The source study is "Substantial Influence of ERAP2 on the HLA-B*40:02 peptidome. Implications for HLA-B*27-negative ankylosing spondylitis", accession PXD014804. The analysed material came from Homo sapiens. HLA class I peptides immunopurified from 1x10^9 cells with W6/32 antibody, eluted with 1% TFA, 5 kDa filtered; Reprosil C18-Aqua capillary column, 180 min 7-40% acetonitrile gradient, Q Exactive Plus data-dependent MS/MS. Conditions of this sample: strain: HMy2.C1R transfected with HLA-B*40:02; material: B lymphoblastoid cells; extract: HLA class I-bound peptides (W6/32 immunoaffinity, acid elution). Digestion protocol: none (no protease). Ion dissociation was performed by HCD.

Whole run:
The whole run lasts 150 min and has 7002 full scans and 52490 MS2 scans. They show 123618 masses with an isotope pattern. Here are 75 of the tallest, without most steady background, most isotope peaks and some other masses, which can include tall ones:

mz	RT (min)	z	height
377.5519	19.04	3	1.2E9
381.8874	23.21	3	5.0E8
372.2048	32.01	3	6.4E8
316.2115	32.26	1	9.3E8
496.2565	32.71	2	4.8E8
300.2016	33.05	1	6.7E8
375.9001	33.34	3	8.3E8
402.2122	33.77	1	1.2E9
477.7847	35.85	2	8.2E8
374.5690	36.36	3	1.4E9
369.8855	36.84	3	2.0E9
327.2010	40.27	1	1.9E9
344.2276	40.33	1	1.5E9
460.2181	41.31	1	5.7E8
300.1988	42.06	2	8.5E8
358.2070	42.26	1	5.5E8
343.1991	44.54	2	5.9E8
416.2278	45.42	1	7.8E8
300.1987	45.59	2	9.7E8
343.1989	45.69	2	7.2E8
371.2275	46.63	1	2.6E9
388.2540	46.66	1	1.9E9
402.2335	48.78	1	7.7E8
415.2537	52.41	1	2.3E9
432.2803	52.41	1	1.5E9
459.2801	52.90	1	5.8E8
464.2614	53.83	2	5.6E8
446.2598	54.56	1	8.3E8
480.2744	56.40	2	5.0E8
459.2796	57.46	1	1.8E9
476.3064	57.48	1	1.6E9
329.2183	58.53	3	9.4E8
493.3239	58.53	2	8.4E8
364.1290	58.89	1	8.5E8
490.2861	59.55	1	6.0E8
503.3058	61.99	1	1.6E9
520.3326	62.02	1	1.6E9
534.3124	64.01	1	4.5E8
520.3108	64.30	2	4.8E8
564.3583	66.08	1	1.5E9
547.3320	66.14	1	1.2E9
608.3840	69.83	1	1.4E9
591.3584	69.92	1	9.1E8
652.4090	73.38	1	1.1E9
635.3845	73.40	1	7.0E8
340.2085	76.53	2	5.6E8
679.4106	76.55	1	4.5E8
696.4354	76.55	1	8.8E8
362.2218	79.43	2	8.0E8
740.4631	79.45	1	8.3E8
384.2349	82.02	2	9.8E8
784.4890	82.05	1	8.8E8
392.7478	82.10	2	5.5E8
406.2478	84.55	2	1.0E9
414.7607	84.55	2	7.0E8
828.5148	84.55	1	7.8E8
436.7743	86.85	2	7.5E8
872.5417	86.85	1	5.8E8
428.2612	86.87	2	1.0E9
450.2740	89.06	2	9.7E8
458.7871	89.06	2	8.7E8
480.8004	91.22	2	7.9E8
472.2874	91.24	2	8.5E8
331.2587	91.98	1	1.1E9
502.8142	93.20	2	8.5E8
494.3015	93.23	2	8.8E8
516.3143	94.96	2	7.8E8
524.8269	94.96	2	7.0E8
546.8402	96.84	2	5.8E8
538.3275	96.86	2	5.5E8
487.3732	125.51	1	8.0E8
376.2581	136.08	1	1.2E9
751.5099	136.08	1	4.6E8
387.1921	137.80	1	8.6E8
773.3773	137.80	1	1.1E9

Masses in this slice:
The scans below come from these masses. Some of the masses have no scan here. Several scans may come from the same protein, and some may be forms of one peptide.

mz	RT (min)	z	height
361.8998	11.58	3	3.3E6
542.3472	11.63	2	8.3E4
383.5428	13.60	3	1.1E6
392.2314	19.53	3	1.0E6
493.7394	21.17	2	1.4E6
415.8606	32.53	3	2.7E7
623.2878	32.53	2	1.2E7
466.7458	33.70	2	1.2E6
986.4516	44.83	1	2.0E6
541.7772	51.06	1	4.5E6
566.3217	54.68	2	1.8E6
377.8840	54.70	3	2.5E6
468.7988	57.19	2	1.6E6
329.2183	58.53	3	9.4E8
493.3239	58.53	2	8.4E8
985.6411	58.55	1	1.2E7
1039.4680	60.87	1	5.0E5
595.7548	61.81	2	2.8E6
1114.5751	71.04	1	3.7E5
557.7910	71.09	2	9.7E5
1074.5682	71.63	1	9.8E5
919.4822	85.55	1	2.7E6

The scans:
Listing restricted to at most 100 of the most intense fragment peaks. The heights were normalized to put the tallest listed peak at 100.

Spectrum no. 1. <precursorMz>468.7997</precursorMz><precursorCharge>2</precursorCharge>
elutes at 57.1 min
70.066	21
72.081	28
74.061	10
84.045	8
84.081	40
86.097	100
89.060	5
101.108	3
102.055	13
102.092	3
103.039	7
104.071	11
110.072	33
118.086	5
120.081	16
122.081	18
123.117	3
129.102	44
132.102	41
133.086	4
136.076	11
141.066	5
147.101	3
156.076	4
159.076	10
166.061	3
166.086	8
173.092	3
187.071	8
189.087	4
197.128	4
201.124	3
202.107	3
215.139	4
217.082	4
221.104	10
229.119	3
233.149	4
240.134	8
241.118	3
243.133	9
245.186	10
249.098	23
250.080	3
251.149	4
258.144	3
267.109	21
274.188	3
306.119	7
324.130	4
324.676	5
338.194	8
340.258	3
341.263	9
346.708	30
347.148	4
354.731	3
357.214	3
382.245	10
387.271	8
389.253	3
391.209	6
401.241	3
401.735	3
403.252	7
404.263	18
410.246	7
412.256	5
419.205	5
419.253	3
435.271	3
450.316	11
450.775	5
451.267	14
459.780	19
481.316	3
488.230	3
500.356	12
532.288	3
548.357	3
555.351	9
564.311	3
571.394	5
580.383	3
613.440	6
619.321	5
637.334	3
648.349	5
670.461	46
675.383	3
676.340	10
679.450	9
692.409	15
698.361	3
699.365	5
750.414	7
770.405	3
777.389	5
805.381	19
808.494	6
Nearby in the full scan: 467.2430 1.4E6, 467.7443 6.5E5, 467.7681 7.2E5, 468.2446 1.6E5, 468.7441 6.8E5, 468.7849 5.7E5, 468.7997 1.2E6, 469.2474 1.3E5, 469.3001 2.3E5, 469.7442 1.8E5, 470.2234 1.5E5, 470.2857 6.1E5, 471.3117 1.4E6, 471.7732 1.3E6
Peptide candidates:
1. KEVVVHLL, probability 0.99
Protein: Probable E3 ubiquitin-protein ligase HERC4 (HERC4, Q5GLZ8)
Ions assigned: 86.097 = imm(L/I), 132.102 = y1, 84.081 = imm(K-NH3), 110.072 = imm(H), 346.708 = b6(2+), 72.081 = imm(V), 692.409 = b6, 102.055 = imm(E), 382.245 = y3, 245.186 = y2, 555.351 = b5, 679.450 = y6, 240.134 = b2-H2O, 338.194 = b6-NH3(2+), 84.045 = imm(E-H2O), 403.252 = b7(2+), 808.494 = y7, 481.316 = y4, 580.383 = y5, 101.108 = a1, 258.144 = b2, 435.271 = int. VVVH, 241.118 = b2-NH3, 357.214 = b3, 675.383 = b6-NH3

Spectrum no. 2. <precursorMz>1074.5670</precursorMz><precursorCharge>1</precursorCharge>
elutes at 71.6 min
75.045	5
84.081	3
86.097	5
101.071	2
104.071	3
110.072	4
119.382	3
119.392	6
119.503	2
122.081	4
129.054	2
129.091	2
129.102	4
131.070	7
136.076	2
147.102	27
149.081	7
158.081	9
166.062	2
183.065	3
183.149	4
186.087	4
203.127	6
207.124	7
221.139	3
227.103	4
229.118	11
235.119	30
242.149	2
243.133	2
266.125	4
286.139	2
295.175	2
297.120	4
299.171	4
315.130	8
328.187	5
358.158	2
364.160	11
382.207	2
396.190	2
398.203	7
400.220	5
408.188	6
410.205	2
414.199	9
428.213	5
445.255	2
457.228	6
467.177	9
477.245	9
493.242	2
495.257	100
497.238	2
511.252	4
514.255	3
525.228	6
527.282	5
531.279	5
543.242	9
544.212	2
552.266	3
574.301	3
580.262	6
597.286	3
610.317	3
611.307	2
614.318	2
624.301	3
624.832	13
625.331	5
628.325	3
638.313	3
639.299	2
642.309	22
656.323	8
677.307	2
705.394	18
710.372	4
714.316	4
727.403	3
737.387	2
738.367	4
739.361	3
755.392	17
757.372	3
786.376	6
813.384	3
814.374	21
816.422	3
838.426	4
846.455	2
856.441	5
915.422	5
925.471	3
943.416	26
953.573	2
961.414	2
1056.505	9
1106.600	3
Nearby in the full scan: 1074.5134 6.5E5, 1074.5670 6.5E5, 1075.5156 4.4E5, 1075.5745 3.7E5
Peptide candidates:
1. VEVEGQITSL, probability 0.90
Protein: Sodium- and chloride-dependent taurine transporter (SLC6A6, P31641)
Ions assigned: 642.309 = b6, 755.392 = b7, 229.118 = b2, 457.228 = b4, 856.441 = b8, 86.097 = imm(L/I), 328.187 = b3, 838.426 = b8-H2O, 738.367 = b7-NH3, 727.403 = a7, 624.301 = b6-H2O, 514.255 = b5, 925.471 = b9-H2O, 737.387 = b7-H2O, 614.318 = a6, 101.071 = imm(Q), 846.455 = y8

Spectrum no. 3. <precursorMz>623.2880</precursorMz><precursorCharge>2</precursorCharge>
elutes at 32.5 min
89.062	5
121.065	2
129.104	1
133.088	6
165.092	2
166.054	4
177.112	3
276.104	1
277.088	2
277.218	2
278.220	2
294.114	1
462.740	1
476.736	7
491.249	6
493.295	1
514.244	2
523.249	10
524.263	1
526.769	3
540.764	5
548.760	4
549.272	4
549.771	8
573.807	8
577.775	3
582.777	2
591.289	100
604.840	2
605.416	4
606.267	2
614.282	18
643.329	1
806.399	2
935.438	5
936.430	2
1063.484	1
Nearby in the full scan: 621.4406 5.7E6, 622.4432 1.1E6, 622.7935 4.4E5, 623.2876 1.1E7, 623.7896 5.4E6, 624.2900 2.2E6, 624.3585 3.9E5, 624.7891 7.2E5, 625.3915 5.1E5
Peptide candidates:
1. AERRFYEQM[+15.9949], probability 0.90
Protein: Elongation factor 1-delta (EEF1D, P29692) (or a close relative)
Ions assigned: 591.289 = prec-CH4SO(2+), 614.282 = prec-H2O(2+), 523.249 = y7(2+), 476.736 = b7(2+), 491.249 = y7-CH4SO(2+), 540.764 = b8(2+), 935.438 = b7-NH3, 166.054 = y1, 806.399 = b6-NH3, 277.088 = y2-NH3, 514.244 = y7-H2O(2+), 643.329 = b5-NH3, 294.114 = y2, 276.104 = y2-H2O

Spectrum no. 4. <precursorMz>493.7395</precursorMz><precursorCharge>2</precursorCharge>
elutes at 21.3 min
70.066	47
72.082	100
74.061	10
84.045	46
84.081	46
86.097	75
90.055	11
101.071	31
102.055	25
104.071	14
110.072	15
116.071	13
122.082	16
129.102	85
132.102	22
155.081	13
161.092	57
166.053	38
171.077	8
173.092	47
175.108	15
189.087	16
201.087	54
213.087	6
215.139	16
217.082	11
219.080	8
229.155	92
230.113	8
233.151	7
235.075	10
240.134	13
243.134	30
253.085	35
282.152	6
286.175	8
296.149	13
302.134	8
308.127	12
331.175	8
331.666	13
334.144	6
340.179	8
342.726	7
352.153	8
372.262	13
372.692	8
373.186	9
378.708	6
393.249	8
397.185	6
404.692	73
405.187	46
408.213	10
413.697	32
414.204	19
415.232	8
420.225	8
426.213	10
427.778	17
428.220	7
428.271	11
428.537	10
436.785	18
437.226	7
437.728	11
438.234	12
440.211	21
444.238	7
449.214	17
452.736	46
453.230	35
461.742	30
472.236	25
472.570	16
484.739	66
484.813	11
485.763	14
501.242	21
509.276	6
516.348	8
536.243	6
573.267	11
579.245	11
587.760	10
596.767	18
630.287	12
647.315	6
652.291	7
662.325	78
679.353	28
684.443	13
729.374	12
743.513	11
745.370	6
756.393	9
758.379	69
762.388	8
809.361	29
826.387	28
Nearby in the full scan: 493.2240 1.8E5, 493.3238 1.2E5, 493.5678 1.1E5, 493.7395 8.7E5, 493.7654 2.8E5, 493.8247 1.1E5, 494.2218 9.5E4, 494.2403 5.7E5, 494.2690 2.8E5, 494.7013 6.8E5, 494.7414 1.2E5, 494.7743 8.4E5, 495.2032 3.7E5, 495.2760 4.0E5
Peptide candidates:
1. QERPPAM[+15.9949]AA, probability 0.98
Protein: AF4/FMR2 family member 3 (AFF3, P51826)
Ions assigned: 662.325 = b6-NH3, 404.692 = b7-H2O(2+), 484.739 = prec-H2O(2+), 161.092 = y2, 70.066 = imm(P), 405.187 = b7-NH3(2+), 84.045 = imm(E-H2O), 413.697 = b7(2+), 101.071 = a1, 461.742 = prec-CH4SO(2+), 809.361 = b7-NH3, 826.387 = b7, 679.353 = b6, 102.055 = imm(E), 440.211 = b8-H2O(2+), 414.204 = b3, 449.214 = b8(2+), 331.666 = b6-NH3(2+), 296.149 = b5-NH3(2+), 308.127 = y3, 729.374 = y7, 90.055 = y1, 573.267 = y6, 340.179 = b6(2+), 331.175 = b6-H2O(2+), 762.388 = b7-CH4SO, 230.113 = a2, 397.185 = b3-NH3

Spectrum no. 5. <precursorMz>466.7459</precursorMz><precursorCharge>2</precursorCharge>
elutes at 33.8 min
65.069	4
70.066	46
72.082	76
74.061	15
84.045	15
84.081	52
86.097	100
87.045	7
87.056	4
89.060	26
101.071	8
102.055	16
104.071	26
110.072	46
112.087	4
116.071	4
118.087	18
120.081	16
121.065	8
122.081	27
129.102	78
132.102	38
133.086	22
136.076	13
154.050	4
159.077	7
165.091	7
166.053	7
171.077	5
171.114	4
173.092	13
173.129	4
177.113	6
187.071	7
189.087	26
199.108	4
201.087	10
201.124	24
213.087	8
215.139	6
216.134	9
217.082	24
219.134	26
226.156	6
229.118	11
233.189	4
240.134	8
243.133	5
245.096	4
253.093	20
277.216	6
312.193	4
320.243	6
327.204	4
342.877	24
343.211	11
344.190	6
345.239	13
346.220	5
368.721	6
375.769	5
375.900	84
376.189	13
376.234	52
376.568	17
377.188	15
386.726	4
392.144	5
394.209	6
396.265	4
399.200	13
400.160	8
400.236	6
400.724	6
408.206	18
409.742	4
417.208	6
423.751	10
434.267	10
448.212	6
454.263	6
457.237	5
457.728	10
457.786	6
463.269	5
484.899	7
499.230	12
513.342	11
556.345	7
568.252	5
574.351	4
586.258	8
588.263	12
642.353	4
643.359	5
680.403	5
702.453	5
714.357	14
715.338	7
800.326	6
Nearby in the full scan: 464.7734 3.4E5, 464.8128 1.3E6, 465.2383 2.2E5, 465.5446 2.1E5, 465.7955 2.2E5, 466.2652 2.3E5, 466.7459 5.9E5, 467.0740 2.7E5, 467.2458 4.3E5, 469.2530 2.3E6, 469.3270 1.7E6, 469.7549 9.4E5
Peptide candidates:
1. HDFVSKTV, probability 0.99
Protein: Rac GTPase-activating protein 1 (RACGAP1, Q9H0H5)
Ions assigned: 72.082 = imm(V), 84.081 = imm(K-NH3), 110.072 = imm(H), 219.134 = y2, 201.124 = y2-H2O, 253.093 = b2, 118.087 = y1, 408.206 = b7(2+), 120.081 = imm(F), 74.061 = imm(T), 714.357 = b6, 399.200 = b7-H2O(2+), 499.230 = b4, 400.160 = b3, 586.258 = b5, 680.403 = y6, 568.252 = b5-H2O

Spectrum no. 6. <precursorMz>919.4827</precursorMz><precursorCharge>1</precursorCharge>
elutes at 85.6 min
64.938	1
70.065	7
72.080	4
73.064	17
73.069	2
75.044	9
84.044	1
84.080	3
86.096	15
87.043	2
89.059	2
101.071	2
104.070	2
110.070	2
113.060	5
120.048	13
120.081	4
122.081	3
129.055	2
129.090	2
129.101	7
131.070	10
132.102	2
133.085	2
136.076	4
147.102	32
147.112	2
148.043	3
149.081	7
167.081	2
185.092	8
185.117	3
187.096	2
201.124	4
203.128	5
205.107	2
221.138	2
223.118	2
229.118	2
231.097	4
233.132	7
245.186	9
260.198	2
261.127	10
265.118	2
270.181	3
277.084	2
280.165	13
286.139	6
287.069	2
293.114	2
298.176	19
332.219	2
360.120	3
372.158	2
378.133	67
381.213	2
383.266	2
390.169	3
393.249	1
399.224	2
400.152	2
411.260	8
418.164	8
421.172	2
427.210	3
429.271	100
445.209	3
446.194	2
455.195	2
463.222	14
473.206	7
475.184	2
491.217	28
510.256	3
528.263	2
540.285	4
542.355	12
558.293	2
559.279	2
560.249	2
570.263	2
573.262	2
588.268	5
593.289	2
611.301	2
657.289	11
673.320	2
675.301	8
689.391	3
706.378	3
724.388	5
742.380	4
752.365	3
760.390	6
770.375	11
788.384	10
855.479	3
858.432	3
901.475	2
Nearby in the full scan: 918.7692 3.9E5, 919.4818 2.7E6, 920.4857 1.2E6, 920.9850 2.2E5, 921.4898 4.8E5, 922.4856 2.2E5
Peptide candidates:
1. TEM[+15.9949]LPSIL, probability 0.99
Protein: Transcription factor BTF3 (BTF3, P20290)
Ions assigned: 429.271 = y4, 378.133 = b3, 491.217 = b4, 298.176 = int. LPS, 86.096 = imm(L/I), 463.222 = a4, 280.165 = int. LPS-H2O, 542.355 = y5, 657.289 = b6-H2O, 770.375 = b7-H2O, 261.127 = int. M[+15.9949]L, 788.384 = b7, 245.186 = y2, 675.301 = b6, 185.092 = int. PS, 411.260 = y4-H2O, 70.065 = imm(P), 233.132 = int. M[+15.9949]L-CO, 473.206 = b4-H2O, 760.390 = a7, 724.388 = b7-CH4SO, 588.268 = b5, 231.097 = b2, 201.124 = int. SI, 855.479 = prec-CH4SO, 445.209 = int. M[+15.9949]LPS, 390.169 = int. EM[+15.9949]L, 689.391 = y6, 332.219 = y3, 611.301 = b6-CH4SO, 372.158 = int. EM[+15.9949]L-H2O, 132.102 = y1, 277.084 = int. EM[+15.9949], 901.475 = prec-H2O, 167.081 = int. PS-H2O, 570.263 = b5-H2O, 84.044 = imm(E-H2O)

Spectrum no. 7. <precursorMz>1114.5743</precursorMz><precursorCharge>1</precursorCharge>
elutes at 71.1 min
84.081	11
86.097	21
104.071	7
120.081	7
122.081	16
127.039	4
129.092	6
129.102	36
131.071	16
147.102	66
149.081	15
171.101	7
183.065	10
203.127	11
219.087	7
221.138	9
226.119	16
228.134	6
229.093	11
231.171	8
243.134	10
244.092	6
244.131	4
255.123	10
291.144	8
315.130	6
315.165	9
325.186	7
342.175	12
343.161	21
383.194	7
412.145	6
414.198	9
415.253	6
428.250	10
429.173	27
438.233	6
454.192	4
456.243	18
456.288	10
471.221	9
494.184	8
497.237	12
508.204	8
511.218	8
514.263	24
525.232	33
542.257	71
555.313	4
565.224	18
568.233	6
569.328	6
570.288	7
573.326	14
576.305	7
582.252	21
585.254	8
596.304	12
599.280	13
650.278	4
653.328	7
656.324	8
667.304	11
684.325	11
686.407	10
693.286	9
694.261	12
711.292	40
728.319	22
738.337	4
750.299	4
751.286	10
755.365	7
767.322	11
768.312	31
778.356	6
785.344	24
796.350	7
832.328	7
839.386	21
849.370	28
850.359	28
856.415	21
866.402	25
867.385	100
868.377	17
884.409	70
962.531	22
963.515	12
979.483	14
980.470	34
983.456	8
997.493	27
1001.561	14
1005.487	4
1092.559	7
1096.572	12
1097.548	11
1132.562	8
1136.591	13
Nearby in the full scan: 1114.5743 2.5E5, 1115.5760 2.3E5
Peptide candidates:
1. AENNLGEGVIV, probability 0.99
Protein: Eukaryotic translation initiation factor 3 subunit C-like protein (EIF3CL, B5ME19) (or a close relative)
Ions assigned: 867.385 = b9-NH3, 542.257 = b5, 884.409 = b9, 711.292 = b7-NH3, 980.470 = b10-NH3, 525.232 = b5-NH3, 768.312 = b8-NH3, 429.173 = b4, 997.493 = b10, 866.402 = b9-H2O, 514.263 = a5, 785.344 = b8, 728.319 = b7, 856.415 = a9, 582.252 = b6-NH3, 343.161 = int. GEGV, 86.097 = imm(L/I), 979.483 = b10-H2O, 573.326 = y6, 599.280 = b6, 342.175 = int. NNL, 1096.572 = prec-H2O, 767.322 = b8-H2O, 1097.548 = prec-NH3, 229.093 = int. NN, 686.407 = y7, 414.198 = int. NLGE, 471.221 = int. ENNL, 231.171 = y2, 244.092 = int. EN, 228.134 = int. NL, 315.130 = b3, 555.313 = y6-H2O

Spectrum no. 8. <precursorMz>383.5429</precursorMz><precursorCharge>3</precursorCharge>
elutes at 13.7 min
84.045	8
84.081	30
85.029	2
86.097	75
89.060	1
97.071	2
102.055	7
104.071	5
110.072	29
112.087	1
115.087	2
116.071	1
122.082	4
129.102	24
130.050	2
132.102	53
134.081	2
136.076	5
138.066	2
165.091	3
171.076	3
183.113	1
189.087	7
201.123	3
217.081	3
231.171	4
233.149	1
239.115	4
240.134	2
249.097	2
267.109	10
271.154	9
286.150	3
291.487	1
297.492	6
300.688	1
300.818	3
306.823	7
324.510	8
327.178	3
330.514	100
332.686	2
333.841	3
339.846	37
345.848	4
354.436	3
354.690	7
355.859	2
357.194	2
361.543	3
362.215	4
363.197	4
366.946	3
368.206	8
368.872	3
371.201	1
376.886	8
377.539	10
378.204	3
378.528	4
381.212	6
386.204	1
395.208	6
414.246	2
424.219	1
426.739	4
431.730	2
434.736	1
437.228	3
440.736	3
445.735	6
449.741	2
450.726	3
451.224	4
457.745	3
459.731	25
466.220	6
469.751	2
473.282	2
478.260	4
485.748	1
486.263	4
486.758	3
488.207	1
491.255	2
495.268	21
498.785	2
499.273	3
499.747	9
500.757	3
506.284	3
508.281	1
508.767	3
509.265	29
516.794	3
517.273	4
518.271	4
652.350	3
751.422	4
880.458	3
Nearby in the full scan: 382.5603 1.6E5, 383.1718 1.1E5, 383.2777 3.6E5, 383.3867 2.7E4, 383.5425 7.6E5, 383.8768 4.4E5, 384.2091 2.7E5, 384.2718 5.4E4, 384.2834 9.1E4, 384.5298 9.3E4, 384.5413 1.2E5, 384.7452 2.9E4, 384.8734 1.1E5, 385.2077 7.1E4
Peptide candidates:
1. HETKRHEVL, probability 0.99
Protein: Rab-like protein 3 (RABL3, Q5HYI8)
Ions assigned: 86.097 = imm(L/I), 132.102 = y1, 84.081 = imm(K-NH3), 110.072 = imm(H), 509.265 = b8(2+), 459.731 = b7(2+), 267.109 = b2, 377.539 = prec-H2O(3+), 84.045 = imm(E-H2O), 102.055 = imm(E), 395.208 = b6(2+), 231.171 = y2, 239.115 = a2, 500.757 = b8-NH3(2+), 652.350 = b5, 450.726 = b7-H2O(2+), 506.284 = y8(2+), 249.097 = b2-H2O, 240.134 = y4-H2O(2+), 386.204 = b6-H2O(2+), 112.087 = imm(R-NH3)

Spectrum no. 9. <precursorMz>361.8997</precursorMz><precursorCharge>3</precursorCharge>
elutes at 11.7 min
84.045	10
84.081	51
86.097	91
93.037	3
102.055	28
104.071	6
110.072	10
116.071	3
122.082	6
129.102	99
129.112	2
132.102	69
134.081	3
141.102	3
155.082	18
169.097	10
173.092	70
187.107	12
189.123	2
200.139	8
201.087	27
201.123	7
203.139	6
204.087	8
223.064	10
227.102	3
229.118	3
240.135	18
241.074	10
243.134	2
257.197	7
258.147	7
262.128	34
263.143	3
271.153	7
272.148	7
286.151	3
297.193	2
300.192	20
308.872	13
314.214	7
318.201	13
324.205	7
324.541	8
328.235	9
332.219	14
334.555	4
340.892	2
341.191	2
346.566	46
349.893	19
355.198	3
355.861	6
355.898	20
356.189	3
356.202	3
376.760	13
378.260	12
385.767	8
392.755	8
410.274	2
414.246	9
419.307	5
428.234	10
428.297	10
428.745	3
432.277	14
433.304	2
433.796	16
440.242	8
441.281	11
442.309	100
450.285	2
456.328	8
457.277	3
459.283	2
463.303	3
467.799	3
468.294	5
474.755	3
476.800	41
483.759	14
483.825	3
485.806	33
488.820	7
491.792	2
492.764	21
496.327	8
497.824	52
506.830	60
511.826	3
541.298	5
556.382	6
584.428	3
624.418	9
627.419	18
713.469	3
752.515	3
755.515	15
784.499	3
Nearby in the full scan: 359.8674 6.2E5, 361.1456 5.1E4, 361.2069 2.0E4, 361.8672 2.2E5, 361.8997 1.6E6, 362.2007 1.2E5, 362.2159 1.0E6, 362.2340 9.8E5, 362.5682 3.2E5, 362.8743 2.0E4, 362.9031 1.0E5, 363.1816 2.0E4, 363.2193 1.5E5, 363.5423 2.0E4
Peptide candidates:
1. AEKKAKKPAL, probability 0.99
Protein: Elongation factor 1-delta (EEF1D, P29692)
Ions assigned: 442.309 = y8(2+), 86.097 = imm(L/I), 173.092 = a2, 132.102 = y1, 506.830 = y9(2+), 497.824 = y9-H2O(2+), 84.081 = imm(K-NH3), 476.800 = b9(2+), 102.055 = imm(E), 201.087 = b2, 355.898 = prec-H2O(3+), 300.192 = y3, 627.419 = y6, 433.796 = y8-NH3(2+), 755.515 = y7, 432.277 = b8-H2O(2+), 378.260 = y7(2+), 441.281 = b8(2+), 84.045 = imm(E-H2O), 169.097 = int. PA, 328.235 = int. KKA, 200.139 = int. KA, 456.328 = int. KKAK, 392.755 = b7(2+), 314.214 = y6(2+), 257.197 = int. KK, 556.382 = y5, 203.139 = y2, 141.102 = int. PA-CO, 467.799 = b9-H2O(2+), 457.277 = b4, 784.499 = b7, 410.274 = y4-H2O, 297.193 = int. KPA

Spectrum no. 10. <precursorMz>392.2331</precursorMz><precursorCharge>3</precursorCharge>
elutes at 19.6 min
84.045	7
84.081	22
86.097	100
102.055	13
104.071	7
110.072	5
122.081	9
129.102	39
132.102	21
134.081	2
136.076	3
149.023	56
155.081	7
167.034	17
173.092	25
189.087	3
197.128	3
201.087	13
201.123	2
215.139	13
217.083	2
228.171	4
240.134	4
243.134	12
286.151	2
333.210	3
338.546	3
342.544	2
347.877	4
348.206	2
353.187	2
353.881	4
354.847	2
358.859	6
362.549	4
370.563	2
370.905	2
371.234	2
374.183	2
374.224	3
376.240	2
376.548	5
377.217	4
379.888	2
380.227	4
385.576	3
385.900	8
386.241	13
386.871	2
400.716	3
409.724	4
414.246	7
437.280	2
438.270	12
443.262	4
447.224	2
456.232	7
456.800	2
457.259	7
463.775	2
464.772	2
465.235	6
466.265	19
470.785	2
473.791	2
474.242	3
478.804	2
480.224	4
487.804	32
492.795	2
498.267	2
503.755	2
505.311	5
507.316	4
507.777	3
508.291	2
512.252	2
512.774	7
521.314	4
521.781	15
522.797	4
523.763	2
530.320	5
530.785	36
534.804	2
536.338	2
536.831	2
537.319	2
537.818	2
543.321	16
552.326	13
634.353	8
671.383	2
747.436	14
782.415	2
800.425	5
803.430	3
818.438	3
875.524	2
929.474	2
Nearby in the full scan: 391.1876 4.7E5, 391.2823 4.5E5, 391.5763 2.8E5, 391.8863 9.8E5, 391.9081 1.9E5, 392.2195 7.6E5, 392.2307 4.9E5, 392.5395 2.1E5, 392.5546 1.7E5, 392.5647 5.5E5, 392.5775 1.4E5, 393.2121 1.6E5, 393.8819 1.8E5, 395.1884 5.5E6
Peptide candidates:
1. AEVKIEKRTT, probability 0.99
Protein: E3 ubiquitin-protein ligase HUWE1 (HUWE1, Q7Z6Z7)
Ions assigned: 86.097 = imm(L/I), 487.804 = y8(2+), 173.092 = a2, 84.081 = imm(K-NH3), 543.321 = y9-H2O(2+), 747.436 = y6, 552.326 = y9(2+), 201.087 = b2, 102.055 = y1-H2O, 438.270 = y7(2+), 634.353 = y5, 84.045 = imm(E-H2O), 414.246 = int. EKR, 505.311 = y4, 377.217 = y3, 374.224 = y6(2+), 875.524 = y7, 478.804 = y8-H2O(2+)

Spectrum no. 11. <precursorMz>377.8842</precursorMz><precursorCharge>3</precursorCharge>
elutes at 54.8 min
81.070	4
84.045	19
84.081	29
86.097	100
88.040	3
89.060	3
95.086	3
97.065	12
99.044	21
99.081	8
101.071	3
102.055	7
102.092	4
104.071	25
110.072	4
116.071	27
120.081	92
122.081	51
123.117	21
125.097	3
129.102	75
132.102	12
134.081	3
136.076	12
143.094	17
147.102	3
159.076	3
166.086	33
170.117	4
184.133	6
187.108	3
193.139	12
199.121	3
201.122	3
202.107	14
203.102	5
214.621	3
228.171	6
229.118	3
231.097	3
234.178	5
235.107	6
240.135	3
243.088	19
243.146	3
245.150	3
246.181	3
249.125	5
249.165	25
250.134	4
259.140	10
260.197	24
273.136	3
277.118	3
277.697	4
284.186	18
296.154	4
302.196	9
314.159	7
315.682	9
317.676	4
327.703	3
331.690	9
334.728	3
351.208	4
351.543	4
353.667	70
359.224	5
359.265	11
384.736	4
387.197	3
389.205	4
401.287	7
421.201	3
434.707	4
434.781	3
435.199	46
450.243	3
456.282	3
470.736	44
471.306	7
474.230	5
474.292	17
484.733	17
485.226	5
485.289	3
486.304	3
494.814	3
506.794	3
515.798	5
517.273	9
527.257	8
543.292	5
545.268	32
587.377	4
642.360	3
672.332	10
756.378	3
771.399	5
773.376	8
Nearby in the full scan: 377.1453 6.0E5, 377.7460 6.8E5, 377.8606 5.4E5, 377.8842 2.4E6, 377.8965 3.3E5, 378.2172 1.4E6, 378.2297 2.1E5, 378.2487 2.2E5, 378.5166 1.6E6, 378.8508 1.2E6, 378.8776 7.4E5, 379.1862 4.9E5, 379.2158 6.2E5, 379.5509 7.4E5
Peptide candidates:
1. TERSALDVKL, probability 0.99
Protein: Rac GTPase-activating protein 1 (RACGAP1, Q9H0H5)
Ions assigned: 86.097 = imm(L/I), 545.268 = b5, 84.081 = imm(K-NH3), 260.197 = y2, 84.045 = imm(E-H2O), 474.292 = y4, 132.102 = y1, 359.265 = y3, 517.273 = a5, 773.376 = b7, 527.257 = b5-H2O, 102.055 = imm(E), 203.102 = a2, 515.798 = y9(2+), 474.230 = b4, 587.377 = y5, 387.197 = b3, 506.794 = y9-H2O(2+), 456.282 = y4-H2O, 273.136 = b5(2+), 231.097 = b2, 88.040 = imm(D)

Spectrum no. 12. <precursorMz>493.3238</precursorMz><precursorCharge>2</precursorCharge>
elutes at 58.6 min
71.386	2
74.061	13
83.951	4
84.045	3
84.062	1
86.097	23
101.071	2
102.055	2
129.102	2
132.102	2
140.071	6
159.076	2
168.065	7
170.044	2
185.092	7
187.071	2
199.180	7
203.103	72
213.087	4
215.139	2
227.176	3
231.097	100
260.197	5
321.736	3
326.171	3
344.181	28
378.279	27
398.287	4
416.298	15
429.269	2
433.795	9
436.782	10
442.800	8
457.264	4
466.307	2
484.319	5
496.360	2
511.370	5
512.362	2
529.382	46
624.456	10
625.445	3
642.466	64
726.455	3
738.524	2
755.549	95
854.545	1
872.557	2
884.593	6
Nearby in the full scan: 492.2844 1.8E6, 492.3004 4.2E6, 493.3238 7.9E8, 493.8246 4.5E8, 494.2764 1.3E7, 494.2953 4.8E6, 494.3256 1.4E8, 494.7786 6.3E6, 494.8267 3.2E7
Peptide candidates:
1. TELLIRKL, probability 0.99
Protein: Histone H3.2 (H3C15, Q71DI3) (or a close relative)
Ions assigned: 231.097 = b2, 755.549 = y6, 203.103 = a2, 642.466 = y5, 529.382 = y4, 344.181 = b3, 378.279 = y6(2+), 86.097 = imm(L/I), 416.298 = y3, 74.061 = a1, 433.795 = y7-H2O(2+), 442.800 = y7(2+), 199.180 = int. LL-CO, 884.593 = y7, 511.370 = y4-H2O, 484.319 = prec-H2O(2+), 260.197 = y2, 213.087 = b2-H2O, 457.264 = b4, 398.287 = y3-H2O, 84.045 = imm(E-H2O), 321.736 = y5(2+), 227.176 = int. LL, 726.455 = b6, 326.171 = b3-H2O, 625.445 = y5-NH3, 102.055 = imm(E), 738.524 = y6-NH3, 132.102 = y1, 496.360 = int. LLIR, 429.269 = a4, 854.545 = b7

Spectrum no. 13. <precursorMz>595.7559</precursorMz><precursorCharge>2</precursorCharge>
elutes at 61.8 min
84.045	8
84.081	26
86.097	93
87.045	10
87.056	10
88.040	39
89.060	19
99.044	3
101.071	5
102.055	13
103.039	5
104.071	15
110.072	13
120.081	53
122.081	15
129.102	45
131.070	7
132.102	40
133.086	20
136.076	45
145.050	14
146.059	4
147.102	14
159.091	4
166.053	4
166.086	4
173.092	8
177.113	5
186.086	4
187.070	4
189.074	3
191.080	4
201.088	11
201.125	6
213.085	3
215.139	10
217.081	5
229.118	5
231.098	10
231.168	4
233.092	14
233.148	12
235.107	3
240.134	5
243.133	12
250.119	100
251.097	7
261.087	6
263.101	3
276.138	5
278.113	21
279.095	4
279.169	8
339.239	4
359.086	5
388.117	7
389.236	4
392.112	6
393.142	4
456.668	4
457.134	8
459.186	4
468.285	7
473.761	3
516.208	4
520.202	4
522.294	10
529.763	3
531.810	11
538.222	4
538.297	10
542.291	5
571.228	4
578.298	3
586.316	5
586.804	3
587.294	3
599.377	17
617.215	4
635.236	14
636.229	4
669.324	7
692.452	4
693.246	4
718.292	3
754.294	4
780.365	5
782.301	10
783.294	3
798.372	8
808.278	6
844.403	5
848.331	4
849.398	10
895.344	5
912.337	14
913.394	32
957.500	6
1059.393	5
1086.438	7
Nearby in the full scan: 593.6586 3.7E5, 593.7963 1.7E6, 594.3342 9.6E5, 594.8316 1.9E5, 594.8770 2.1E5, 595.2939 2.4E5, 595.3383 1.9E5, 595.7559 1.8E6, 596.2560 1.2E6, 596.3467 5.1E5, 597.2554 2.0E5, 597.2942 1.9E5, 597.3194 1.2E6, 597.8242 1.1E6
Peptide candidates:
1. NYDEM[+15.9949]KDFL, probability 0.85
2. NYDEM[+15.9949]KDFI, probability 0.10
Leucine and isoleucine cannot be told apart here.
Protein: AF4/FMR2 family member 3 (AFF3, P51826) (or a close relative)
Ions assigned under the best match: 250.119 = a2, 86.097 = imm(L/I), 120.081 = imm(F), 136.076 = imm(Y), 132.102 = y1, 88.040 = imm(D), 913.394 = y7, 84.081 = imm(K-NH3), 278.113 = b2, 912.337 = b7, 102.055 = imm(E), 87.056 = a1, 849.398 = y7-CH4SO, 522.294 = y4, 279.169 = y2, 84.045 = imm(E-H2O), 798.372 = y6, 669.324 = y5, 261.087 = b2-NH3, 392.112 = int. DEM[+15.9949], 276.138 = int. M[+15.9949]K, 780.365 = y6-H2O, 1059.393 = b8, 393.142 = b3, 456.668 = b7(2+), 520.202 = int. DEM[+15.9949]K, 279.095 = int. YD, 235.107 = int. DF-CO, 263.101 = int. DF

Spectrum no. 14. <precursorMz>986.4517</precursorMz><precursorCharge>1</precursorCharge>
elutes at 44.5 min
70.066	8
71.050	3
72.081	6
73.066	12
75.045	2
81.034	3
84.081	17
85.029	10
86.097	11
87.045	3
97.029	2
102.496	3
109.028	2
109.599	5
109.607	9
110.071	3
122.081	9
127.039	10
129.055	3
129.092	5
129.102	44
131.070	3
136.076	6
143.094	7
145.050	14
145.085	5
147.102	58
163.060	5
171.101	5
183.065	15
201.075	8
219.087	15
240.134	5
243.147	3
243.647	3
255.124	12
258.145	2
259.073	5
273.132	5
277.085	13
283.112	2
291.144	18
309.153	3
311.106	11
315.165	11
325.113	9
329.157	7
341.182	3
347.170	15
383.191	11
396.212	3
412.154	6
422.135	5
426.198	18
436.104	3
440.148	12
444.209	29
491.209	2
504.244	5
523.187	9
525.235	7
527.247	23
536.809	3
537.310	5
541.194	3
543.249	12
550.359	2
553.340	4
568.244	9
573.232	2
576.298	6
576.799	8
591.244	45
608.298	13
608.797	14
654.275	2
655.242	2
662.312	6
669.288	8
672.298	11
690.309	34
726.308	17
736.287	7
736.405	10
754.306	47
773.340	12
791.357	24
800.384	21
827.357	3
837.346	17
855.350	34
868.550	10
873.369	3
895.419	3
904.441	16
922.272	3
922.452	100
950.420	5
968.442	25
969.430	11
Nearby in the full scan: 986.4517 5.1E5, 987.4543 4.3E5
Peptide candidates:
1. GEKEM[+15.9949]YTL, probability 0.99
Protein: Actin-related protein 2/3 complex subunit 3 (ARPC3, O15145)
Ions assigned: 922.452 = prec-CH4SO, 754.306 = b6, 591.244 = b5, 690.309 = b6-CH4SO, 855.350 = b7, 444.209 = b4, 968.442 = prec-H2O, 791.357 = b7-CH4SO, 527.247 = b5-CH4SO, 800.384 = y6, 426.198 = b4-H2O, 726.308 = a6, 84.081 = imm(K-NH3), 837.346 = b7-H2O, 440.148 = int. EM[+15.9949]Y, 543.249 = y4, 86.097 = imm(L/I), 969.430 = prec-NH3, 315.165 = b3, 568.244 = int. KEM[+15.9949]Y, 525.235 = y4-H2O, 412.154 = int. M[+15.9949]YT, 136.076 = imm(Y), 422.135 = int. EM[+15.9949]Y-H2O, 827.357 = a7, 396.212 = y3, 541.194 = int. EM[+15.9949]YT, 654.275 = y5-H2O, 573.232 = b5-H2O

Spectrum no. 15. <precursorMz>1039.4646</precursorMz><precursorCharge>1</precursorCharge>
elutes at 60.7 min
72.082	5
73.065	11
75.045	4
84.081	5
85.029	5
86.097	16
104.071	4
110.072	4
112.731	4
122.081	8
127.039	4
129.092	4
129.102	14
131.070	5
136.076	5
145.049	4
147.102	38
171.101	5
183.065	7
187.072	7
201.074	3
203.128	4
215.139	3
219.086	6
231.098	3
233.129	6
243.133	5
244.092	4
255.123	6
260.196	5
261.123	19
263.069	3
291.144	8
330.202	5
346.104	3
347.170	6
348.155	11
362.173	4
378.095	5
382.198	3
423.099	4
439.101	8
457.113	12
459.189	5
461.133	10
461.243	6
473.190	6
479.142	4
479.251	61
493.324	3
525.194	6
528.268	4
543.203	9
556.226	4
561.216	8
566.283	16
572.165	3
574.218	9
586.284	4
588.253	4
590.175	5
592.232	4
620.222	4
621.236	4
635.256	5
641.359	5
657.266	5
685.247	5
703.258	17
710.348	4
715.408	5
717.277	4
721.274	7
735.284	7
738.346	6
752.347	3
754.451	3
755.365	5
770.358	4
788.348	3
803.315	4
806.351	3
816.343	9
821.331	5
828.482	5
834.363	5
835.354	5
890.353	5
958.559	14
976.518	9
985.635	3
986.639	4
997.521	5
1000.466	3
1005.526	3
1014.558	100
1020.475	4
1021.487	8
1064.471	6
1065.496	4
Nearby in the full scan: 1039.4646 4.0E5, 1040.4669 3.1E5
Peptide candidates:
1. GEGETSPYSL, probability 0.90
Protein: E3 ubiquitin-protein ligase HUWE1 (HUWE1, Q7Z6Z7)
Ions assigned: 479.251 = y4, 566.283 = y5, 86.097 = imm(L/I), 543.203 = b6-H2O, 561.216 = b6, 187.072 = b2, 461.243 = y4-H2O, 136.076 = imm(Y), 890.353 = b9-H2O, 821.331 = b8, 803.315 = b8-H2O, 244.092 = b3, 382.198 = y3

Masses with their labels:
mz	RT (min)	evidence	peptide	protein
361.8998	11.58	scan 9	AEKKAKKPAL	EEF1D
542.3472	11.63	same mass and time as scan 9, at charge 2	AEKKAKKPAL	EEF1D
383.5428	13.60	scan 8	HETKRHEVL	RABL3
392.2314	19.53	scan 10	AEVKIEKRTT	HUWE1
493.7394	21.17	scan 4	QERPPAM[+15.9949]AA	AFF3
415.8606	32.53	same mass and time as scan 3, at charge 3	AERRFYEQM[+15.9949]	EEF1D (or a close relative)
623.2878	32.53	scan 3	AERRFYEQM[+15.9949]	EEF1D (or a close relative)
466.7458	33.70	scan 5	HDFVSKTV	RACGAP1
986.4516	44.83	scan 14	GEKEM[+15.9949]YTL	ARPC3
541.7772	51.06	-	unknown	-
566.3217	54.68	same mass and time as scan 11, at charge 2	TERSALDVKL	RACGAP1
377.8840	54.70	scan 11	TERSALDVKL	RACGAP1
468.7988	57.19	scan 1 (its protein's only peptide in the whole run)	KEVVVHLL	HERC4 (rests on one peptide)
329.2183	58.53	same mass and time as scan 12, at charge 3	TELLIRKL	H3C15 (or a close relative)
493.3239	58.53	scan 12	TELLIRKL	H3C15 (or a close relative)
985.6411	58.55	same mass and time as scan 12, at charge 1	TELLIRKL	H3C15 (or a close relative)
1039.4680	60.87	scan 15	GEGETSPYSL	HUWE1
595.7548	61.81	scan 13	NYDEM[+15.9949]KDFL	AFF3 (or a close relative)
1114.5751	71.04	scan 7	AENNLGEGVIV	EIF3CL (or a close relative)
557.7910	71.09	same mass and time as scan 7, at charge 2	AENNLGEGVIV	EIF3CL (or a close relative)
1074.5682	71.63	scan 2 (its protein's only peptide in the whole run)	VEVEGQITSL	SLC6A6 (rests on one peptide)
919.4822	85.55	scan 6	TEM[+15.9949]LPSIL	BTF3

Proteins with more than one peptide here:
- Scans 3 and 9: 2 peptides of Elongation factor 1-delta (EEF1D, P29692). These scans cover residues 21-29 and 183-192 of its 281 residues. 1 of the peptides could also come from a close relative.
- Scans 4 and 13: 2 peptides of AF4/FMR2 family member 3 (AFF3, P51826). These scans cover residues 75-83 and 196-204 of its 1226 residues. 1 of the peptides could also come from a close relative.
- Scans 5 and 11: 2 peptides of Rac GTPase-activating protein 1 (RACGAP1, Q9H0H5). These scans cover residues 63-72 and 287-294 of its 632 residues.
- Scans 10 and 15: 2 peptides of E3 ubiquitin-protein ligase HUWE1 (HUWE1, Q7Z6Z7). These scans cover residues 208-217 and 3417-3426 of its 4374 residues.